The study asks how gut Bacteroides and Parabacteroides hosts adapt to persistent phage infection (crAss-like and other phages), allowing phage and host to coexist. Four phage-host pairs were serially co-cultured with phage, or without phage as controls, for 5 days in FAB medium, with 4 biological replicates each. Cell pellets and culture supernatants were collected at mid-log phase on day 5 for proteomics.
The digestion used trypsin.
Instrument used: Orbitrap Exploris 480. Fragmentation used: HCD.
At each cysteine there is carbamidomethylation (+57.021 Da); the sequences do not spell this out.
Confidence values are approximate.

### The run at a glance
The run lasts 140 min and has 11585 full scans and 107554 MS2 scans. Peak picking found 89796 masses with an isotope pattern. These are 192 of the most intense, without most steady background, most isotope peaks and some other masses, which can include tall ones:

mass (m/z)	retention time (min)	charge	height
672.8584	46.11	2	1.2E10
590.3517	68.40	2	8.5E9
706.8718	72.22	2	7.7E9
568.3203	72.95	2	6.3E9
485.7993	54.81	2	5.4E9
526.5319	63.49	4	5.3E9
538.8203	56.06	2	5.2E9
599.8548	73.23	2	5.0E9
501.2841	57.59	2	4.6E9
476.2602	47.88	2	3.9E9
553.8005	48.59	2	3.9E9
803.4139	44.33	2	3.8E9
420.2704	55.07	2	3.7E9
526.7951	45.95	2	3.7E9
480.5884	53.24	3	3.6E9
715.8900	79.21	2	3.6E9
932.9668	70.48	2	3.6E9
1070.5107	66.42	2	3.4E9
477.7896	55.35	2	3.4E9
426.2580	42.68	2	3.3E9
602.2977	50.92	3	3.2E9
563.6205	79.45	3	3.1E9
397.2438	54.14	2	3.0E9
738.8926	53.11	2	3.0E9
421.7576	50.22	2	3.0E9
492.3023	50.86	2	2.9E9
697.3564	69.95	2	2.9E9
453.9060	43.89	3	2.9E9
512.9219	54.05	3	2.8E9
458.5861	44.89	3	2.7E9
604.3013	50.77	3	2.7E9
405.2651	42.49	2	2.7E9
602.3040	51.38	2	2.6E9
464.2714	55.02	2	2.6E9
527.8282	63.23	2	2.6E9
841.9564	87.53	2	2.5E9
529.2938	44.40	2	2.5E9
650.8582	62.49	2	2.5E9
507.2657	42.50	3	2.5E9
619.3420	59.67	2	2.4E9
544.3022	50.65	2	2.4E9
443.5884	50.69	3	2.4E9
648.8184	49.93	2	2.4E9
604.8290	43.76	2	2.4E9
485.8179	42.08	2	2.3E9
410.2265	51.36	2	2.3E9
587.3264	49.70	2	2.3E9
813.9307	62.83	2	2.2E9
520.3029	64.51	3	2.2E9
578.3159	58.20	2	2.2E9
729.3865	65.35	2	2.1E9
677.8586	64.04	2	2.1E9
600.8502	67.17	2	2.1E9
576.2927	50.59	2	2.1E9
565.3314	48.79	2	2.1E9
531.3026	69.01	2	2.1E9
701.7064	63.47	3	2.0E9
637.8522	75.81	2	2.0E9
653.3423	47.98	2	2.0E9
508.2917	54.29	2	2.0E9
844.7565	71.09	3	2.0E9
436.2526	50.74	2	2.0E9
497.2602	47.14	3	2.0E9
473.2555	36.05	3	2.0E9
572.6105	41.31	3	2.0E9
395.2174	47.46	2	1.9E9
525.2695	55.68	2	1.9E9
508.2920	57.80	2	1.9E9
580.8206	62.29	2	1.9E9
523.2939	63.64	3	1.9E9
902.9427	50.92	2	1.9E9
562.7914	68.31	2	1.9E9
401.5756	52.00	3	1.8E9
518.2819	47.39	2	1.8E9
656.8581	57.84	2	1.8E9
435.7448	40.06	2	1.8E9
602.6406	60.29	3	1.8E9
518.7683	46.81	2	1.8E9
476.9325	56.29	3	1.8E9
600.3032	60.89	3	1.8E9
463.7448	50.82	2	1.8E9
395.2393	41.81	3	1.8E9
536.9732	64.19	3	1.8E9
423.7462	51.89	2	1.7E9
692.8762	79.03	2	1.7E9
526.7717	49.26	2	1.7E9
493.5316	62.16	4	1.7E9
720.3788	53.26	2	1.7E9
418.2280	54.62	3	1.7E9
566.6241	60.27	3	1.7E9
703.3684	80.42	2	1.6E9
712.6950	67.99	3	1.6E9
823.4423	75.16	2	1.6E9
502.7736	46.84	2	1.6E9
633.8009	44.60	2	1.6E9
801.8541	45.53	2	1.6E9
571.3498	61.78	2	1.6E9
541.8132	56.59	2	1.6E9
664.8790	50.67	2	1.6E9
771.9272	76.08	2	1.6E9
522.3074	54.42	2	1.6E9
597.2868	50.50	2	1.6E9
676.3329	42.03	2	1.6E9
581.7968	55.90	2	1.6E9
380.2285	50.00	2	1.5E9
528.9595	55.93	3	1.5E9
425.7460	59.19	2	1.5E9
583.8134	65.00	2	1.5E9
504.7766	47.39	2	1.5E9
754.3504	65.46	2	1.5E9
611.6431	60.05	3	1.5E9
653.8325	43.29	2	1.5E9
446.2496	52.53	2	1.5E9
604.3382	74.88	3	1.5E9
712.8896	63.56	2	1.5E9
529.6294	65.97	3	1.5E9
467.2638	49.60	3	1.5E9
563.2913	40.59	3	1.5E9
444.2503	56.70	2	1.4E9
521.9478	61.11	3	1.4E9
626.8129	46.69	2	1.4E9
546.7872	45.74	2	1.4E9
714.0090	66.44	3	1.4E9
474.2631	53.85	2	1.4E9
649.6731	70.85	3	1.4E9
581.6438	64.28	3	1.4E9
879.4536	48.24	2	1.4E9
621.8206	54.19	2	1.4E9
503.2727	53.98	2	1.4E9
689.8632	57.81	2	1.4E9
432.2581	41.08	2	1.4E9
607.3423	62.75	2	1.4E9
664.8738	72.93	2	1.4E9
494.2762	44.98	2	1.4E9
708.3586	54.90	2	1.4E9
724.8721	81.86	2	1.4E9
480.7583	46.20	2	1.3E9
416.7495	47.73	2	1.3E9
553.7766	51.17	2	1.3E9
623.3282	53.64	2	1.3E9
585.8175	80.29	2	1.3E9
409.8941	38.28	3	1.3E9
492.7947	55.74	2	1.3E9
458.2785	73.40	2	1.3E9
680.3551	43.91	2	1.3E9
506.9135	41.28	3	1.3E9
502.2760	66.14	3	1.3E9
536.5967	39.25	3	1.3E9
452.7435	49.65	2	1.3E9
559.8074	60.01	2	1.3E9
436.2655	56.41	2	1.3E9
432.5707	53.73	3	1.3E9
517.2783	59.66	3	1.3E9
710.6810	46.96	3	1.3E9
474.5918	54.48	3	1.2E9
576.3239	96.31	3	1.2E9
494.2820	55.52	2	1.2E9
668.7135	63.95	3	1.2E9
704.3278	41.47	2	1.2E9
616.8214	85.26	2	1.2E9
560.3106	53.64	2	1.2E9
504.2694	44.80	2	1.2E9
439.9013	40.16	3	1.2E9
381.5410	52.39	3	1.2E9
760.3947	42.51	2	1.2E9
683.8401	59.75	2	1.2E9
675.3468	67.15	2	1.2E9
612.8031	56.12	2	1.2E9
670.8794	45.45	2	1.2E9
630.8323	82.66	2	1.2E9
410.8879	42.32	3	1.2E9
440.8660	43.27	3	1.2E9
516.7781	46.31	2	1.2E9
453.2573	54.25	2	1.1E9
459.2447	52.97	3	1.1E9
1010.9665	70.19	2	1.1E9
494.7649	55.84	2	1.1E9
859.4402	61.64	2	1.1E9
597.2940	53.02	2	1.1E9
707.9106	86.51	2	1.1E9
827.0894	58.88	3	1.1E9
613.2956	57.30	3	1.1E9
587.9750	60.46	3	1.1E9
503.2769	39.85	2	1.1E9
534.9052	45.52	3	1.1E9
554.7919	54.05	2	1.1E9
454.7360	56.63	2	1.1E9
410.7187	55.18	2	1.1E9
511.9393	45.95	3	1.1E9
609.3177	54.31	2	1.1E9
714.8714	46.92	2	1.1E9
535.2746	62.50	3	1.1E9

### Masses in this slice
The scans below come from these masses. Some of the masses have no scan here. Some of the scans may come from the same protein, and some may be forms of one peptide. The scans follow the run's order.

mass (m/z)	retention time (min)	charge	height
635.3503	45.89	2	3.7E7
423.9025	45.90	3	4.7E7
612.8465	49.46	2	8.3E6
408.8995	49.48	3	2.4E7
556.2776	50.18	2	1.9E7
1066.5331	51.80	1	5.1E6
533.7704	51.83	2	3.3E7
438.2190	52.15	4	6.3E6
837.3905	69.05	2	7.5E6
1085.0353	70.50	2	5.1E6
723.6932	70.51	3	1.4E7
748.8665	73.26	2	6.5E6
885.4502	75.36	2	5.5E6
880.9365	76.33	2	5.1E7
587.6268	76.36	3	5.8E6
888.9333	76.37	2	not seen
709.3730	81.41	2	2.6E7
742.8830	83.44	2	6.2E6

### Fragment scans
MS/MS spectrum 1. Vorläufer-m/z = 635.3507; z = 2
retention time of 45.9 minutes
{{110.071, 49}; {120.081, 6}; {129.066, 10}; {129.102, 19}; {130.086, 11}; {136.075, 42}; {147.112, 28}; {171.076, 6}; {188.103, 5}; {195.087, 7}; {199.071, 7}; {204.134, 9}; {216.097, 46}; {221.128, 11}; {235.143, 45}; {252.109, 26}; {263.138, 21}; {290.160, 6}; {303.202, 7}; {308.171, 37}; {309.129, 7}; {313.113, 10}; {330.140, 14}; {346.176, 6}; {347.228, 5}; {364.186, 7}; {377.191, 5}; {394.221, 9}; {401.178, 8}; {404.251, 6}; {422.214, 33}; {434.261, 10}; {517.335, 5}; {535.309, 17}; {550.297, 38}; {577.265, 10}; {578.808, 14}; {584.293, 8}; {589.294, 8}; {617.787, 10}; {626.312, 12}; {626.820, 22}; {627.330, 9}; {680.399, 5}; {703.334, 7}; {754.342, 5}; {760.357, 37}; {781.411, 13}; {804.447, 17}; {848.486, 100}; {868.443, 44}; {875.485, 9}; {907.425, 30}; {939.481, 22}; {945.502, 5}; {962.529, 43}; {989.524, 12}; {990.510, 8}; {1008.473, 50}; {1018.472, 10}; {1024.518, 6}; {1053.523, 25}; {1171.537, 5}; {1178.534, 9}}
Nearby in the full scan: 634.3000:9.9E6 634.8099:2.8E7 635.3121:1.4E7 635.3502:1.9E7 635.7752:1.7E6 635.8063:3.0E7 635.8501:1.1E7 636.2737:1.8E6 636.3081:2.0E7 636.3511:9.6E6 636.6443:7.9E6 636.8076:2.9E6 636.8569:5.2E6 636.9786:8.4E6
Proposed sequence: LGHNPAYLTGVK (confident, 99%)
Matched peaks: [(848.49, "y8"), (110.07, "imm H"), (962.53, "y9"), (136.08, "imm Y"), (550.30, "y10(2+)"), (308.17, "b3"), (422.21, "b4"), (147.11, "y1"), (129.10, "y1-H2O"), (578.81, "y11(2+)"), (130.09, "y1-NH3"), (394.22, "a4"), (309.13, "int GHN"), (303.20, "y3"), (404.25, "y4"), (1024.52, "b10"), (290.16, "b3-H2O"), (680.40, "y6"), (377.19, "b7(2+)"), (517.34, "y5"), (945.50, "y9-NH3")]
Probably co-isolated: TNNASM[Oxidation]VTSSLK (2+, m/z 634.81): b2 216.10, b3 330.14, y3 347.23, b4 401.18, y4 434.26, y5 535.31, y7 781.41, y8 868.44, y9 939.48, y10 1053.52

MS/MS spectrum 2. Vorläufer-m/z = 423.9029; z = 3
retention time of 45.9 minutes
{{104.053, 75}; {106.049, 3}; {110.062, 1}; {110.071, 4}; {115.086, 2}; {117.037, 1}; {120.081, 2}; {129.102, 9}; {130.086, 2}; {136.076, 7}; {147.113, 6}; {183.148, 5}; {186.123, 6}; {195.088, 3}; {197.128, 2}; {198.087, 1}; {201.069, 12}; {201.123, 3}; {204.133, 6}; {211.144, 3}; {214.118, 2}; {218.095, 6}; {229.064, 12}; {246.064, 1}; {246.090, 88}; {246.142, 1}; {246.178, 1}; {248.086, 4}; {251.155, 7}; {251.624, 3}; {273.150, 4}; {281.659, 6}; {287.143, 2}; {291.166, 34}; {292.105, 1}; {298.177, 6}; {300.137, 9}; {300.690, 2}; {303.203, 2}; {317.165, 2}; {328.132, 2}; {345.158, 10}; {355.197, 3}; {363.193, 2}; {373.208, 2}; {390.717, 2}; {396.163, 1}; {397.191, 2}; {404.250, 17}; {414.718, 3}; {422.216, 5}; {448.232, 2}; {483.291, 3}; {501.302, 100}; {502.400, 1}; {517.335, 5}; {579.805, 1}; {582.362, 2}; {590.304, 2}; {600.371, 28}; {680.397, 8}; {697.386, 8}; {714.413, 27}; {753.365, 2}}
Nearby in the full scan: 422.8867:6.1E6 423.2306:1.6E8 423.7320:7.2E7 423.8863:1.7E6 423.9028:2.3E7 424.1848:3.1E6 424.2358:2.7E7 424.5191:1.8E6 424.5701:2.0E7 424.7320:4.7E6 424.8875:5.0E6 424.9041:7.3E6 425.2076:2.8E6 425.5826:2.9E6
The same neutral mass as scan 1, in a different charge state and at about the same time. Shared peaks include that scan's b4, y1, y3, y4, y5 and y6.
Proposed sequence: LGHNPAYLTGVK (fairly confident, 90%)
Matched peaks: [(404.25, "y4"), (129.10, "y1-H2O"), (680.40, "y6"), (136.08, "imm Y"), (147.11, "y1"), (517.34, "y5"), (422.22, "b4"), (110.07, "imm H"), (251.62, "b5-NH3(2+)"), (590.30, "b6"), (303.20, "y3"), (287.14, "b6-NH3(2+)"), (130.09, "y1-NH3"), (753.37, "b7"), (246.18, "y2")]
Probably co-isolated: MNVPISGK (2+, m/z 423.23): y2 204.13, b2 246.09, y3 291.17, b3 345.16, y5 501.30, y6 600.37, y7 714.41

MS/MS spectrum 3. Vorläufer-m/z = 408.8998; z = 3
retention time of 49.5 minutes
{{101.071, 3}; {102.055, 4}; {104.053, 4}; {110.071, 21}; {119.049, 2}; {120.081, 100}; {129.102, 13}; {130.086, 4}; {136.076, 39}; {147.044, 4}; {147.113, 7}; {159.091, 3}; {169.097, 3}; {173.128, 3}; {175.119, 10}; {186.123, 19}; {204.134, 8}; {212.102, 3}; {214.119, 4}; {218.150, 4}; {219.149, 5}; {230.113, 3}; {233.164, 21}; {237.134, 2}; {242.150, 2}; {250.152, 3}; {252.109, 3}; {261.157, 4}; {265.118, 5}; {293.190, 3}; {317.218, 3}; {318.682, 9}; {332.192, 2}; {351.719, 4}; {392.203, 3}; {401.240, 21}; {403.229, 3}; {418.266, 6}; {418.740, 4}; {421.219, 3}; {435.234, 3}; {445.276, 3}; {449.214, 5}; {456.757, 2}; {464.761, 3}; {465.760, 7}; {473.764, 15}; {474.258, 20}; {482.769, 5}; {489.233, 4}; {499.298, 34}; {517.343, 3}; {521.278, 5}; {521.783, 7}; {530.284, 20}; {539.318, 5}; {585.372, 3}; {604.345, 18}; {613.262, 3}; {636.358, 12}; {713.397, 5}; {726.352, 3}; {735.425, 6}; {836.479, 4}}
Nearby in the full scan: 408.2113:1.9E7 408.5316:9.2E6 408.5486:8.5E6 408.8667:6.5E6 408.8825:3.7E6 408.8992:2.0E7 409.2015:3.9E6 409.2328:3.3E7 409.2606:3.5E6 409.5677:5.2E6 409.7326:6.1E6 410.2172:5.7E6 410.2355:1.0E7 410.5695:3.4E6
Proposed sequence: FLQTVHPLNR (confident, 99%)
Matched peaks: [(120.08, "imm F"), (499.30, "y4"), (110.07, "imm H"), (233.16, "a2"), (474.26, "y8-NH3(2+)"), (473.76, "y8-H2O(2+)"), (636.36, "y5"), (175.12, "y1"), (318.68, "y5(2+)"), (735.43, "y6"), (482.77, "y8(2+)"), (261.16, "b2"), (418.74, "y7(2+)"), (836.48, "y7"), (250.15, "y4(2+)"), (101.07, "imm Q"), (230.11, "int QT"), (435.23, "int TVHP"), (212.10, "int QT-H2O"), (242.15, "int LQ"), (237.13, "int VH")]

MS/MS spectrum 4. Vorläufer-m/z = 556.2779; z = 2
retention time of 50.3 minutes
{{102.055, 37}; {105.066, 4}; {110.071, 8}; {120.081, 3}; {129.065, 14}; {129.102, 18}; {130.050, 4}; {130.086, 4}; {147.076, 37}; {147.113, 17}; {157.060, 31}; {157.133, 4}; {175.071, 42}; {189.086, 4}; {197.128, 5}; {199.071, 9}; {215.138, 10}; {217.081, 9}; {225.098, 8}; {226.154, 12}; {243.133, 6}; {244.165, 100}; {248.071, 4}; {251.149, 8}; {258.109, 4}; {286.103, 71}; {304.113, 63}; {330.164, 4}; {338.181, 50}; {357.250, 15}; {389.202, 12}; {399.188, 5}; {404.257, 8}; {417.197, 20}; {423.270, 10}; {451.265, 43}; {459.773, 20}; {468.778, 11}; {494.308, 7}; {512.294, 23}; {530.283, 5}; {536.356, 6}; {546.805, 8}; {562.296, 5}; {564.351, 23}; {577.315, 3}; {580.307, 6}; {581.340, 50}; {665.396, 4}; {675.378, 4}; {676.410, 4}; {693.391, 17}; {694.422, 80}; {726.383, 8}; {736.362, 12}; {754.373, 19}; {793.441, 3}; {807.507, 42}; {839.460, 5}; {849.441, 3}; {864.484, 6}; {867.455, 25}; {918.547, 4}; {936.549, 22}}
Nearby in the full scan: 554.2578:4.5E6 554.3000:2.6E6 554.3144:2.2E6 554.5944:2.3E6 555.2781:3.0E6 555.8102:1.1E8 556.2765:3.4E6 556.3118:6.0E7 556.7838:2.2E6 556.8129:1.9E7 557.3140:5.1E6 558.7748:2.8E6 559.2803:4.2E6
Proposed sequence: none found
Several fragments fit a peptide of similar m/z: SSEILSHIPK (2+, m/z 555.81): y1 147.11, b2 175.07, y2 244.17, b3 304.11, y3 357.25, b4 417.20, y4 494.31, b5 530.28, y5 581.34, y6 694.42, b7 754.37, y7 807.51, b8 867.46, y8 936.55

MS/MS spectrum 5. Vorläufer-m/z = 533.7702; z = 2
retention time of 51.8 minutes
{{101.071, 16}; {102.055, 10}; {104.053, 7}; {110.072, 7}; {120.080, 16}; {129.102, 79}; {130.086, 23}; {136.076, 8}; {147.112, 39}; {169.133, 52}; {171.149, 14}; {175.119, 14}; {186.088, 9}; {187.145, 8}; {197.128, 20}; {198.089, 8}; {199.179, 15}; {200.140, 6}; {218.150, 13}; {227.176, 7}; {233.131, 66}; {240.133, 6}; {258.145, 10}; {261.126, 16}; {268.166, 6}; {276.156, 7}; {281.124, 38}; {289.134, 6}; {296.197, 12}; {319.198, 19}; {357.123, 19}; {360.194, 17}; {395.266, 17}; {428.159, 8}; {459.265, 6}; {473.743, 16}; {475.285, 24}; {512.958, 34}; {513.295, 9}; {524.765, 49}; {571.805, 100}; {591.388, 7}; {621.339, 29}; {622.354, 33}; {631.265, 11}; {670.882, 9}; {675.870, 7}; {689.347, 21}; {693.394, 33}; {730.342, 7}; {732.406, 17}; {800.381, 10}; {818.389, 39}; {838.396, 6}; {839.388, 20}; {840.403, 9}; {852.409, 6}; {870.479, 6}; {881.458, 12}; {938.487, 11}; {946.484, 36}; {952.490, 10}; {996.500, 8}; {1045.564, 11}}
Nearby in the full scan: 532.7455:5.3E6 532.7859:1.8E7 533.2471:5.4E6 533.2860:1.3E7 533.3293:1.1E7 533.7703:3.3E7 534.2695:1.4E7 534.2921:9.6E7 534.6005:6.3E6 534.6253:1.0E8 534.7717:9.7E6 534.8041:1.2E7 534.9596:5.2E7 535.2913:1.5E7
Proposed sequence: QGGMAFGVTAK (confident, 99%)
Matched peaks: [(129.10, "y1-H2O"), (524.77, "precursor-H2O(2+)"), (147.11, "y1"), (622.35, "y6"), (693.39, "y7"), (475.29, "y5"), (130.09, "y1-NH3"), (357.12, "b4-NH3"), (319.20, "y3"), (120.08, "imm F"), (101.07, "a1"), (218.15, "y2"), (881.46, "y9"), (938.49, "y10"), (631.27, "b7-H2O"), (258.15, "int GVT"), (186.09, "b2"), (428.16, "b5-NH3"), (730.34, "b8-H2O"), (104.05, "imm M"), (240.13, "int GVT-H2O"), (200.14, "y2-H2O")]
Probably co-isolated: M[Oxidation]IVVPVKEGENIEK (3+, m/z 534.29): b2 261.13, y2 276.16, b3 360.19, b4 459.27, y6 689.35, y7 818.39, y8 946.48

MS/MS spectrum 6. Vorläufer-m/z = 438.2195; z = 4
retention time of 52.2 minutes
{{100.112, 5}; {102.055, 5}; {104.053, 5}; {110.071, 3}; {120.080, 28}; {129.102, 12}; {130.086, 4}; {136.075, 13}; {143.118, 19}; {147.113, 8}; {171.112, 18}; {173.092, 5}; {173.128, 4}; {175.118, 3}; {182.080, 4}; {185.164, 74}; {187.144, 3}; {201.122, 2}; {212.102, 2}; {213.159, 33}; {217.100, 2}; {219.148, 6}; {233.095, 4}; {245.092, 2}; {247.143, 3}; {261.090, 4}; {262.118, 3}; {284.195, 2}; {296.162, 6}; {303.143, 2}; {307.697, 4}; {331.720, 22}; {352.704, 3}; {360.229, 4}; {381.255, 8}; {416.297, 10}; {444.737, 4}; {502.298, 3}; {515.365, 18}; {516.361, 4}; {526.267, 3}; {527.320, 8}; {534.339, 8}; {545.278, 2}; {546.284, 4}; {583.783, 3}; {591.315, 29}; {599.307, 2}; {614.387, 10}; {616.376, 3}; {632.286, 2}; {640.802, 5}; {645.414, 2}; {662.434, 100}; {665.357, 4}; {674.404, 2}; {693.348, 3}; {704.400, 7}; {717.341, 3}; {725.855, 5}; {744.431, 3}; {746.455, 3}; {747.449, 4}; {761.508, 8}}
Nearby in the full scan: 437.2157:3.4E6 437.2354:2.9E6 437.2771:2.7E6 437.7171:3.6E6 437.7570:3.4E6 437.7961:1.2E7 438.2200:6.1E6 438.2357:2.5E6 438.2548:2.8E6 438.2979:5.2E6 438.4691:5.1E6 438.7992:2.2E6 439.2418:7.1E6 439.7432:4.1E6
Proposed sequence: VAEGINDYLDRHGYK (confident, 99%)
Matched peaks: [(143.12, "a2"), (171.11, "b2"), (136.08, "imm Y"), (129.10, "y1-H2O"), (147.11, "y1"), (102.06, "imm E"), (725.86, "y12(2+)"), (640.80, "y10(2+)"), (130.09, "y1-NH3"), (444.74, "y7(2+)"), (110.07, "imm H"), (583.78, "y9(2+)"), (526.27, "y8(2+)"), (717.34, "y12-NH3(2+)"), (632.29, "y10-NH3(2+)")]

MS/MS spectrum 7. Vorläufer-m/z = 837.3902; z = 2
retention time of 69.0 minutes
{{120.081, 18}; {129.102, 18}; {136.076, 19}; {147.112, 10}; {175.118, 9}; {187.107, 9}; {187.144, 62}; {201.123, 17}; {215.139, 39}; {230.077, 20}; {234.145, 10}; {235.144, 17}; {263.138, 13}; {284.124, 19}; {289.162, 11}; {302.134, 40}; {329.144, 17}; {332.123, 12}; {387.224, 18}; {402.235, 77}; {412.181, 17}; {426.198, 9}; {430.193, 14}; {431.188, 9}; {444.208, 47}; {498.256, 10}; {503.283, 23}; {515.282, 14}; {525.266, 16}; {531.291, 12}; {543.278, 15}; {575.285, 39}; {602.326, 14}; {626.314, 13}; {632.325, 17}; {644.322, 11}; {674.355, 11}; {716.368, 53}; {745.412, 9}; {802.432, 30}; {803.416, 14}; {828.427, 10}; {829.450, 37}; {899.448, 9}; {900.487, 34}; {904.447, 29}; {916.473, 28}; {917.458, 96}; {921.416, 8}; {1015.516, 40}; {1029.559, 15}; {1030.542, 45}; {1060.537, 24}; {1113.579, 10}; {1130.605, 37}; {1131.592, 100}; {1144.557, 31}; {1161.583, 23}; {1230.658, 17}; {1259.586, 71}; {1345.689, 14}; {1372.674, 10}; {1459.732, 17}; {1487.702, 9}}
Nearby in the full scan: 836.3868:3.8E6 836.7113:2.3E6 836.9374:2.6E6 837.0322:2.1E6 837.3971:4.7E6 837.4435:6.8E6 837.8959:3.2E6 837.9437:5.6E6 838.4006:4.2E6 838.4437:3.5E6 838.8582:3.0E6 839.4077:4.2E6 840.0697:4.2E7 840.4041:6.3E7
Proposed sequence: DSFYTGVTEGNIGSAR (fairly confident, 90%)
Matched peaks: [(1144.56, "y12-NH3"), (904.45, "y9"), (1060.54, "y11"), (1161.58, "y12"), (136.08, "imm Y"), (120.08, "imm F"), (332.12, "b3-H2O"), (674.36, "y7"), (175.12, "y1")]
Probably co-isolated: VSDIDEDAINAEINR (2+, m/z 837.39): b2 187.11, y2 289.16, b3 302.13, y4 531.29, y5 602.33, y6 716.37, y7 829.45, y8 900.49, y9 1015.52, y11 1259.59, y12 1372.67, y13 1487.70

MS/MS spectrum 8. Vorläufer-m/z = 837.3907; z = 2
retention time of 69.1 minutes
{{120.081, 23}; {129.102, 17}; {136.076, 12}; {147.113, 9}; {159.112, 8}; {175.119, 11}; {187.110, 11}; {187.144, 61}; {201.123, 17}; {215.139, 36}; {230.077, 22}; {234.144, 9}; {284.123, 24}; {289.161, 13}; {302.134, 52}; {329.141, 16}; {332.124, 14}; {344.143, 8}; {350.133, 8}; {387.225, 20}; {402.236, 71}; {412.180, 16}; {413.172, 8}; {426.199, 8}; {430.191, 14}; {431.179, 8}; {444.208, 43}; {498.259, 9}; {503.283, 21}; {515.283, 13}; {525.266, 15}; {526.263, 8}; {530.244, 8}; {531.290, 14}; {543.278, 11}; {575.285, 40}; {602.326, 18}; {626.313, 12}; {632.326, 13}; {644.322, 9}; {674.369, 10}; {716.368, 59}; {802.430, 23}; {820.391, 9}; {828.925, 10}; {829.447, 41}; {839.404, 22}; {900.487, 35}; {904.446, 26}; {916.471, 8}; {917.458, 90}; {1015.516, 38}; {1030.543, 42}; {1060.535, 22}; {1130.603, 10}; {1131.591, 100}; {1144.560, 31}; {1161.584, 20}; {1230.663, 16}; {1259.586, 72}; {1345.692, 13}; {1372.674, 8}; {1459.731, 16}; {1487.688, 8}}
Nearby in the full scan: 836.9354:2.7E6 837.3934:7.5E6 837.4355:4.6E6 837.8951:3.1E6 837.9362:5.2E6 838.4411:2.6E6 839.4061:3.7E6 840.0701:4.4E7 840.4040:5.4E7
Same precursor as scan 7 and at about the same time. Shared peaks include scan 7's y1, y9, y11 and y12.
Proposed sequence: DSFYTGVTEGNIGSAR (fairly confident, 90%)
Matched peaks: [(1144.56, "y12-NH3"), (904.45, "y9"), (120.08, "imm F"), (1060.54, "y11"), (1161.58, "y12"), (332.12, "b3-H2O"), (136.08, "imm Y"), (175.12, "y1"), (350.13, "b3")]
Probably co-isolated: VSDIDEDAINAEINR (2+, m/z 837.39): y2 289.16, b3 302.13, b5 530.24, y4 531.29, y5 602.33, y6 716.37, y7 829.45, y8 900.49, y9 1015.52, y11 1259.59, y12 1372.67, y13 1487.69

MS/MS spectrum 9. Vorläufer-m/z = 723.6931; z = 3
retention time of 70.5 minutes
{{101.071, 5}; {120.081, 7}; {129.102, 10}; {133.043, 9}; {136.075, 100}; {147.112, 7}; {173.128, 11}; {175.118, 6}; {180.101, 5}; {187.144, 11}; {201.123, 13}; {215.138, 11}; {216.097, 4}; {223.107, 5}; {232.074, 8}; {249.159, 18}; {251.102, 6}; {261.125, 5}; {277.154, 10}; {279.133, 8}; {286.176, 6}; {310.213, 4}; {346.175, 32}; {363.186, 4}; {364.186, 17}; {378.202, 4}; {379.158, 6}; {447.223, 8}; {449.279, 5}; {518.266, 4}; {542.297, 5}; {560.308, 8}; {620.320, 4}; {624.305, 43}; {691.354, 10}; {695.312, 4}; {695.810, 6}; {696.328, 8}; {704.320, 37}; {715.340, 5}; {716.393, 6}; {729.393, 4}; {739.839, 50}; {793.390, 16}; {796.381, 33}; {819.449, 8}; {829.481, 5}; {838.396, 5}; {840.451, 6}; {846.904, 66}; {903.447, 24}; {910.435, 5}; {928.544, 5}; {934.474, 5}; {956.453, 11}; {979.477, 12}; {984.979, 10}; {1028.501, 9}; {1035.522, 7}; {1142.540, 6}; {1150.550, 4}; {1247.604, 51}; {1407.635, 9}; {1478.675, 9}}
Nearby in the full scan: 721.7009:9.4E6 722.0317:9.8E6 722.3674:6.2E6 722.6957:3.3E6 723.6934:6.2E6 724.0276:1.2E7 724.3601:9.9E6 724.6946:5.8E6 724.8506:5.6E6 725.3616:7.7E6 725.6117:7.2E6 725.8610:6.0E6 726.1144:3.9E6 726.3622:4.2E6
Proposed sequence: LSYLTIACPDTDKACTIAR (confident, 99%)
Matched peaks: [(136.08, "imm Y"), (846.90, "y15(2+)"), (1247.60, "y11"), (739.84, "y13(2+)"), (624.31, "y11(2+)"), (704.32, "y12(2+)"), (796.38, "y14(2+)"), (903.45, "y16(2+)"), (249.16, "int YL-CO"), (364.19, "b3"), (201.12, "b2"), (173.13, "a2"), (187.14, "int LT-CO"), (215.14, "int LT"), (691.35, "y6"), (277.15, "int YL"), (984.98, "y17(2+)"), (1478.68, "y13"), (133.04, "imm C(cam)"), (1028.50, "y18(2+)"), (1407.64, "y12"), (819.45, "y7"), (232.07, "int AC"), (560.31, "b5-H2O"), (1035.52, "y9"), (695.81, "y12-NH3(2+)"), (251.10, "int SY"), (175.12, "y1"), (286.18, "int TIA"), (223.11, "int SY-CO"), (838.40, "y15-NH3(2+)"), (934.47, "y8"), (620.32, "y5"), (378.20, "int YLT"), (518.27, "y9(2+)"), (1150.55, "y10"), (695.31, "y12-H2O(2+)")]

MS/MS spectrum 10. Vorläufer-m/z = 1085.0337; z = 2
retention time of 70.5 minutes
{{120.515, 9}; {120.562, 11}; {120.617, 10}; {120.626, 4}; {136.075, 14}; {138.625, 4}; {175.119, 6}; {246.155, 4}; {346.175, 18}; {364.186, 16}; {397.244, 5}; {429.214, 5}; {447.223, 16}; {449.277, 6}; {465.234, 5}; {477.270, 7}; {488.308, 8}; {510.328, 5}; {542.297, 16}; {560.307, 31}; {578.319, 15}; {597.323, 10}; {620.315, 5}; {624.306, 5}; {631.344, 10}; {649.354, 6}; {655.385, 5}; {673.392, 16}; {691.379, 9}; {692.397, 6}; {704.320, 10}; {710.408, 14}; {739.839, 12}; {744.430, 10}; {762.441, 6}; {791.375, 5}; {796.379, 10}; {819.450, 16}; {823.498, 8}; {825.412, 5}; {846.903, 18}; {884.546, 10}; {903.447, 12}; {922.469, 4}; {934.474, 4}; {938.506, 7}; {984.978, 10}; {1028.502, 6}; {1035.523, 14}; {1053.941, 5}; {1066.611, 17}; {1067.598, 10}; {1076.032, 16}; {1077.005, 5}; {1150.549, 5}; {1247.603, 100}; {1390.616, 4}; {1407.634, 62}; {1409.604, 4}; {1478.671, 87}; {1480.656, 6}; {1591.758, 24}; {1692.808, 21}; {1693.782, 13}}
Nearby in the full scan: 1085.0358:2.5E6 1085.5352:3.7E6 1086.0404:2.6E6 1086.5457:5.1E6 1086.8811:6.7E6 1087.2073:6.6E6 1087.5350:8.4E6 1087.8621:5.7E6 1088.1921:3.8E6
The same neutral mass as scan 9, at another charge and at about the same time. Recurring here: that scan's y12(2+), y13, y13(2+), y14(2+), y15(2+), y16(2+), y17(2+) and y18(2+).
Proposed sequence: LSYLTIACPDTDKACTIAR (confident, 98%)
Matched peaks: [(1247.60, "y11"), (1478.67, "y13"), (1407.63, "y12"), (560.31, "b5-H2O"), (1591.76, "y14"), (1692.81, "y15"), (846.90, "y15(2+)"), (346.18, "b3-H2O"), (673.39, "b6-H2O"), (364.19, "b3"), (819.45, "y7"), (1076.03, "precursor-H2O(2+)"), (578.32, "b5"), (136.08, "imm Y"), (1035.52, "y9"), (903.45, "y16(2+)"), (739.84, "y13(2+)"), (984.98, "y17(2+)"), (796.38, "y14(2+)"), (704.32, "y12(2+)"), (744.43, "b7-H2O"), (477.27, "b4"), (762.44, "b7"), (175.12, "y1"), (449.28, "a4"), (1028.50, "y18(2+)"), (624.31, "y11(2+)"), (465.23, "int SYLT"), (1150.55, "y10"), (620.32, "y5"), (922.47, "b8"), (246.16, "y2"), (934.47, "y8"), (1390.62, "y12-NH3")]

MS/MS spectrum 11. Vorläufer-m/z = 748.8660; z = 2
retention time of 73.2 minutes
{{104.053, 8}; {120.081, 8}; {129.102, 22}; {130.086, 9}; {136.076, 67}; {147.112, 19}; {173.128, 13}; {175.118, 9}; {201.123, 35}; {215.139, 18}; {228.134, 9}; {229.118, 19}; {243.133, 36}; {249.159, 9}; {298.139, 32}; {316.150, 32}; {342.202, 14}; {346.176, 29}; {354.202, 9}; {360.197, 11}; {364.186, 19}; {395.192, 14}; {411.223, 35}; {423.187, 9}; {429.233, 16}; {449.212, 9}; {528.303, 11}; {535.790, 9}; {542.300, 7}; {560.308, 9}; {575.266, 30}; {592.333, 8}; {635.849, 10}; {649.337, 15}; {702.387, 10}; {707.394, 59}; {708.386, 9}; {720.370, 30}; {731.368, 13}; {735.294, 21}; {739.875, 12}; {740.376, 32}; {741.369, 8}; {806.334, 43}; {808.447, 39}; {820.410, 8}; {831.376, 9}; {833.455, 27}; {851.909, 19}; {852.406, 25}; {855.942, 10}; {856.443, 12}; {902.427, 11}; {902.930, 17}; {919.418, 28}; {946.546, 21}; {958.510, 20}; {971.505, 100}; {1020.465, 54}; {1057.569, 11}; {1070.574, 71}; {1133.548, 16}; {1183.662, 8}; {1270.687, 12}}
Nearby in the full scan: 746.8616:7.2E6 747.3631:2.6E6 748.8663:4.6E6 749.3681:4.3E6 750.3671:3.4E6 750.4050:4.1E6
Compared with scan 10, this peptide measures about 672.34 Da lighter. Shared peaks include that scan's b3. Shifted by that mass: scan 10's y7 to 147.11 (y1 here), y11 to 575.27 (y5 here), y12 to 735.29 (y6 here), y13 to 806.33 (y7 here), y14 to 919.42 (y8 here).
Proposed sequence: LSYLTIACPDTDK (confident, 99%)
Matched peaks: [(136.08, "imm Y"), (1020.47, "y9"), (806.33, "y7"), (201.12, "b2"), (575.27, "y5"), (346.18, "b3-H2O"), (919.42, "y8"), (129.10, "y1-H2O"), (735.29, "y6"), (147.11, "y1"), (364.19, "b3"), (1133.55, "y10"), (173.13, "a2"), (560.31, "b5-H2O"), (130.09, "y1-NH3")]

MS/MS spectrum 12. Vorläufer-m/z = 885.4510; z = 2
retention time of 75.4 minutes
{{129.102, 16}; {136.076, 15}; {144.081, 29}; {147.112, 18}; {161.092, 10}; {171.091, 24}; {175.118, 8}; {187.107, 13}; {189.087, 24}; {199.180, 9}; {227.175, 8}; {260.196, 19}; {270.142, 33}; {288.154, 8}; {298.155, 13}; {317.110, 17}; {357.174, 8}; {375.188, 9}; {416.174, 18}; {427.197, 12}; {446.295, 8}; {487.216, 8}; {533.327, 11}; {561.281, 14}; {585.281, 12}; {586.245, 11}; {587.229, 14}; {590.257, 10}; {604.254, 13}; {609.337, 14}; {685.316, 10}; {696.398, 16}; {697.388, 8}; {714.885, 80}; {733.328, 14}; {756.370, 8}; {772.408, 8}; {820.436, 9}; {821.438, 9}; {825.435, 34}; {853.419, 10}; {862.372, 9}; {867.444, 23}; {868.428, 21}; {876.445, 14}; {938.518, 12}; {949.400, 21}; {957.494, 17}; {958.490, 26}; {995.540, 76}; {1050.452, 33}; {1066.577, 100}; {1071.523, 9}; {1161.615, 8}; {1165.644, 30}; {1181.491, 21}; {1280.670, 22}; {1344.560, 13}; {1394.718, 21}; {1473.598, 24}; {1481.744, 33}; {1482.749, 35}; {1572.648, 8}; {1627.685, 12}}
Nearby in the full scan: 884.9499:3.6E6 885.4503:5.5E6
Proposed sequence: TSVSNDVAGIEYSSVLK as its M+1 isotope (fairly confident, 90%)
Matched peaks: [(1066.58, "y10"), (995.54, "y9"), (1482.75, "y14 13C"), (825.44, "y7"), (1481.74, "y14"), (270.14, "b3-H2O"), (1165.64, "y11"), (189.09, "b2"), (1280.67, "y12"), (1394.72, "y13"), (260.20, "y2"), (416.17, "int VSND"), (147.11, "y1"), (317.11, "int SND"), (129.10, "y1-H2O"), (696.40, "y6"), (136.08, "imm Y"), (587.23, "b6-NH3"), (876.45, "precursor-NH3(2+)"), (604.25, "b6"), (187.11, "int SV"), (938.52, "y8"), (586.25, "b6-H2O"), (533.33, "y5"), (685.32, "b7-H2O"), (161.09, "a2"), (375.19, "b4"), (446.30, "y4"), (357.17, "b4-H2O"), (288.15, "b3")]

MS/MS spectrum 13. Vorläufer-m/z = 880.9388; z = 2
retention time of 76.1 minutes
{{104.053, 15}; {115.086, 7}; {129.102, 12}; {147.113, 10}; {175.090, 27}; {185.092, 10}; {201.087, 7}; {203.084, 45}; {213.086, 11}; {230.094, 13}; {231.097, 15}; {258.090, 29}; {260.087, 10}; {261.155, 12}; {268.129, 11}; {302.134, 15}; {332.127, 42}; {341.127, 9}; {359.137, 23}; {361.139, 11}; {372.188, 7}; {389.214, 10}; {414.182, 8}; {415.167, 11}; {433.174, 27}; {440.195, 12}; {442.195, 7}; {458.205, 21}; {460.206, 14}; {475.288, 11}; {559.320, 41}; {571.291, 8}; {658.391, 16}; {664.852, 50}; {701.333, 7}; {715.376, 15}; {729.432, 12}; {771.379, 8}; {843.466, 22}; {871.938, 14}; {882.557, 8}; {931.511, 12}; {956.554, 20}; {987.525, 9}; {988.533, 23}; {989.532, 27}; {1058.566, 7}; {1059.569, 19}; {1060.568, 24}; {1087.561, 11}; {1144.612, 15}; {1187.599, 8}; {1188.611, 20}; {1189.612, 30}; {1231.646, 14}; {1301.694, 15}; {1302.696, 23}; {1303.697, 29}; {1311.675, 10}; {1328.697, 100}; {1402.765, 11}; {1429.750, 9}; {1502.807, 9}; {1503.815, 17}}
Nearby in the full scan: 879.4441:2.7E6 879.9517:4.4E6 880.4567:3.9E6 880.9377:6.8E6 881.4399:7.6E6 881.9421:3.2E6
Proposed sequence: MAETPSGMLNAVGLQNK (confident, 99%)
Matched peaks: [(1328.70, "y13"), (664.85, "y13(2+)"), (203.08, "b2"), (332.13, "b3"), (559.32, "y5"), (433.17, "b4"), (175.09, "a2"), (843.47, "y8"), (956.55, "y9"), (658.39, "y6"), (231.10, "int ET"), (715.38, "y14(2+)"), (302.13, "int AET"), (104.05, "imm M"), (1144.61, "y11"), (1231.65, "y12"), (871.94, "precursor-H2O(2+)"), (261.16, "y2"), (129.10, "y1-H2O"), (213.09, "int ET-H2O"), (415.17, "b4-H2O"), (147.11, "y1"), (185.09, "int PS"), (1311.68, "y13-NH3"), (389.21, "y3"), (1429.75, "y14"), (771.38, "y15-NH3(2+)"), (201.09, "int AE"), (372.19, "y3-NH3")]

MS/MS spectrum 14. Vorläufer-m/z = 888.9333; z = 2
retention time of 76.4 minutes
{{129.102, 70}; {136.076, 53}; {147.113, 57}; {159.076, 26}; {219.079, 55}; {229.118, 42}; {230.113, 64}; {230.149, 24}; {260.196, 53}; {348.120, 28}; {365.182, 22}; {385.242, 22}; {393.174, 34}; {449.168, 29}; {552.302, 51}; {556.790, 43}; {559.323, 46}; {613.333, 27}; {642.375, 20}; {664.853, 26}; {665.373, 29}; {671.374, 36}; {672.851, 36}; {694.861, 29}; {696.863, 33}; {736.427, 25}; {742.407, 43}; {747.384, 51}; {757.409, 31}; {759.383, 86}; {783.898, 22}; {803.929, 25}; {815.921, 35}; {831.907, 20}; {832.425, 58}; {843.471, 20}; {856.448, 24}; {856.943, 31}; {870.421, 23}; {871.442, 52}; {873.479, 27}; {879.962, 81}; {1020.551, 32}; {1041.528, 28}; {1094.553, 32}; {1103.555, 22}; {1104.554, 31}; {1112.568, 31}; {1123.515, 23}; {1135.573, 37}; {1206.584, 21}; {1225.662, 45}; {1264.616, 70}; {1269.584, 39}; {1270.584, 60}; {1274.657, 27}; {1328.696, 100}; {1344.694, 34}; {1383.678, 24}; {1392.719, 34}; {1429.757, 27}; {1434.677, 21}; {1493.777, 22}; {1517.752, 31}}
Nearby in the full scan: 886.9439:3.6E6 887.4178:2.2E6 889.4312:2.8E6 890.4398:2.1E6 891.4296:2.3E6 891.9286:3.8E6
Compared with scan 13, the neutral mass is about 15.99 Da heavier. Shared peaks include scan 13's y1, y5, y8, y13, y13(2+) and y14. Moved by the same mass: scan 13's b2 to 219.08, b3 to 348.12, b4 to 449.17.
Proposed sequence: M[Oxidation]AETPSGMLNAVGLQNK (fairly confident, 90%)
Matched peaks: [(1328.70, "y13"), (129.10, "y1-H2O"), (147.11, "y1"), (219.08, "b2"), (559.32, "y5"), (449.17, "b4"), (348.12, "b3"), (1429.76, "y14"), (664.85, "y13(2+)"), (843.47, "y8")]

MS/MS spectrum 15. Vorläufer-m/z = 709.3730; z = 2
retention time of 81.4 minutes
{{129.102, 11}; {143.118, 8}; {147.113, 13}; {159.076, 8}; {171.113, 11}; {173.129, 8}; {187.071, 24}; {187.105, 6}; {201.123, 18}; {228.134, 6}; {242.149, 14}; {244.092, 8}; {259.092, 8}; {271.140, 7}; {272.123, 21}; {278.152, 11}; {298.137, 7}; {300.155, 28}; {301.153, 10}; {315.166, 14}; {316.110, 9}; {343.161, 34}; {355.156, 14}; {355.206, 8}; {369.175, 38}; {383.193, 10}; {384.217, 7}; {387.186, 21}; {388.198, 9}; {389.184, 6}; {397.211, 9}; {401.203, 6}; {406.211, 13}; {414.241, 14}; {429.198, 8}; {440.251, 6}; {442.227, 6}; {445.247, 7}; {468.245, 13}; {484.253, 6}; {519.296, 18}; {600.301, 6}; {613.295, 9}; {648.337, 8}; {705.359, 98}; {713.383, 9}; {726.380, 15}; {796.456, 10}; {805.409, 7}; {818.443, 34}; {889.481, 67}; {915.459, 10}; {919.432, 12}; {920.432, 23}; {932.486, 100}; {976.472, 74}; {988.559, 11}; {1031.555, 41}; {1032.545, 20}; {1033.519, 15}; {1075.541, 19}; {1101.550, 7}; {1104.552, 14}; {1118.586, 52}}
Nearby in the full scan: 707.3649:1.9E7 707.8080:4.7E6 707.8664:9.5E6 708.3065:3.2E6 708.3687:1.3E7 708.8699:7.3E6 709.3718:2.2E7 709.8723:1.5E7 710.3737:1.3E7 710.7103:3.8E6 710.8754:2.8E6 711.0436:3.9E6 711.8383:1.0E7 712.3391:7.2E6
Proposed sequence: ADLSVNIGELQMK (confident, 99%)
Matched peaks: [(932.49, "y8"), (705.36, "y6"), (1118.59, "y10"), (1031.56, "y9"), (369.18, "b4-H2O"), (818.44, "y7"), (300.16, "b3"), (187.07, "b2"), (387.19, "b4"), (519.30, "y4"), (201.12, "int LS"), (242.15, "int LQ"), (406.21, "y3"), (147.11, "y1"), (468.25, "b5-H2O"), (171.11, "int IG"), (278.15, "y2"), (129.10, "y1-H2O"), (301.15, "int SVN"), (915.46, "y8-NH3"), (713.38, "b7"), (388.20, "y3-H2O"), (648.34, "y5"), (173.13, "int LS-CO"), (159.08, "a2"), (143.12, "int IG-CO"), (1101.55, "y10-NH3"), (600.30, "b6"), (389.18, "y3-NH3"), (228.13, "int NI")]

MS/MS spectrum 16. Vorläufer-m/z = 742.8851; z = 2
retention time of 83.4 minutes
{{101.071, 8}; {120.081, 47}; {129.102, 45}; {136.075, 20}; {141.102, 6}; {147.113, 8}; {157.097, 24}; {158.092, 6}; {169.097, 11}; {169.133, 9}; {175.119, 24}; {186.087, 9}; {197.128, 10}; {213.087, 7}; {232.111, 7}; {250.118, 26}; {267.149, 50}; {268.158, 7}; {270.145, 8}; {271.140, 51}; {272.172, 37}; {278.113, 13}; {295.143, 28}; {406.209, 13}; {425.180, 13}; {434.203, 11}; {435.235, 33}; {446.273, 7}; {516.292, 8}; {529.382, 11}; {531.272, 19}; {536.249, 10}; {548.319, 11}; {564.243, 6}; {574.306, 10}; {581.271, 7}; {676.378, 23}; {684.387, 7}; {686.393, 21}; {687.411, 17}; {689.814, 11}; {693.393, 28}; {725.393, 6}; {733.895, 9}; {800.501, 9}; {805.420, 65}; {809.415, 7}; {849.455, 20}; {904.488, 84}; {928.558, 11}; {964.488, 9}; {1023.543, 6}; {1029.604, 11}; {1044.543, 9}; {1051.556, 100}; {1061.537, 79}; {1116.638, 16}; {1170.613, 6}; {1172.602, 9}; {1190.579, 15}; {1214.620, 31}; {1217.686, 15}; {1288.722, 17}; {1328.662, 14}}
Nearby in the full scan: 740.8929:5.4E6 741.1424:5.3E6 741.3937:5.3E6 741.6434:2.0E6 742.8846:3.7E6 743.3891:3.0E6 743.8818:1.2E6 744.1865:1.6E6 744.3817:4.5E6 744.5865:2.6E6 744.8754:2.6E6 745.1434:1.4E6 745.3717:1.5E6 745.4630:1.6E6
Proposed sequence: GVNYFVEQIYPR (fairly confident, 90%)
Matched peaks: [(1051.56, "y8"), (904.49, "y7"), (805.42, "y6"), (271.14, "b3"), (120.08, "imm F"), (129.10, "a2"), (272.17, "y2"), (435.24, "y3"), (1214.62, "y9"), (250.12, "int NY-CO"), (175.12, "y1"), (157.10, "b2"), (676.38, "y5"), (136.08, "imm Y"), (1328.66, "y10"), (406.21, "a4"), (278.11, "int NY"), (425.18, "int NYF"), (548.32, "y4"), (434.20, "b4"), (101.07, "imm Q"), (581.27, "b5"), (564.24, "b5-NH3"), (158.09, "y1-NH3")]

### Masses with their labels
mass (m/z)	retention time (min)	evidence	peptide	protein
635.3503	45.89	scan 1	LGHNPAYLTGVK	Glycerol-3-phosphate dehydrogenase (A0A415AC07)
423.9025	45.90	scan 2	LGHNPAYLTGVK	Glycerol-3-phosphate dehydrogenase (A0A415AC07)
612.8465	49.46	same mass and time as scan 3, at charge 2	FLQTVHPLNR	Glycerol-3-phosphate dehydrogenase (A0A415AC07)
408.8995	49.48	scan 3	FLQTVHPLNR	Glycerol-3-phosphate dehydrogenase (A0A415AC07)
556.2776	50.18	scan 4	not assigned	-
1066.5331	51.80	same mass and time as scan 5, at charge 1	QGGMAFGVTAK	pyrD
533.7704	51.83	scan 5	QGGMAFGVTAK	pyrD
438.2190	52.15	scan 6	VAEGINDYLDRHGYK	pyrD
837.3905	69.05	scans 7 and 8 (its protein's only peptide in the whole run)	DSFYTGVTEGNIGSAR	HD domain-containing protein (A0AB37MDP7) (rests on one peptide)
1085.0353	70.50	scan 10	LSYLTIACPDTDKACTIAR	Glycerol-3-phosphate dehydrogenase (A0A415AC07)
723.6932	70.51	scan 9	LSYLTIACPDTDKACTIAR	Glycerol-3-phosphate dehydrogenase (A0A415AC07)
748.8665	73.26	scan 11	LSYLTIACPDTDK	Glycerol-3-phosphate dehydrogenase (A0A415AC07)
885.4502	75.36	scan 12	TSVSNDVAGIEYSSVLK as its M+1 isotope	-
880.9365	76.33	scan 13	MAETPSGMLNAVGLQNK	pyrD
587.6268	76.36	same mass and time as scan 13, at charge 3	MAETPSGMLNAVGLQNK	pyrD
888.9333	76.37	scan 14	M[Oxidation]AETPSGMLNAVGLQNK	pyrD
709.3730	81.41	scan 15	ADLSVNIGELQMK	pyrD
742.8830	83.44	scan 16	GVNYFVEQIYPR	pyrD

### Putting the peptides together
- Scans 1, 2, 3, 9, 10 and 11: 4 peptides of Glycerol-3-phosphate dehydrogenase (EAJ06_06555, A0A415AC07, Bacteroides intestinalis). These scans cover residues 46-57, 151-169 and 228-237 of its 331 residues.
- Scans 5, 6, 13, 14, 15 and 16: 5 peptides of Dihydroorotate dehydrogenase (pyrD, A0A415MZT8, Bacteroides intestinalis). These scans cover residues 2-14, 60-88, 135-145 and 278-292 of its 303 residues.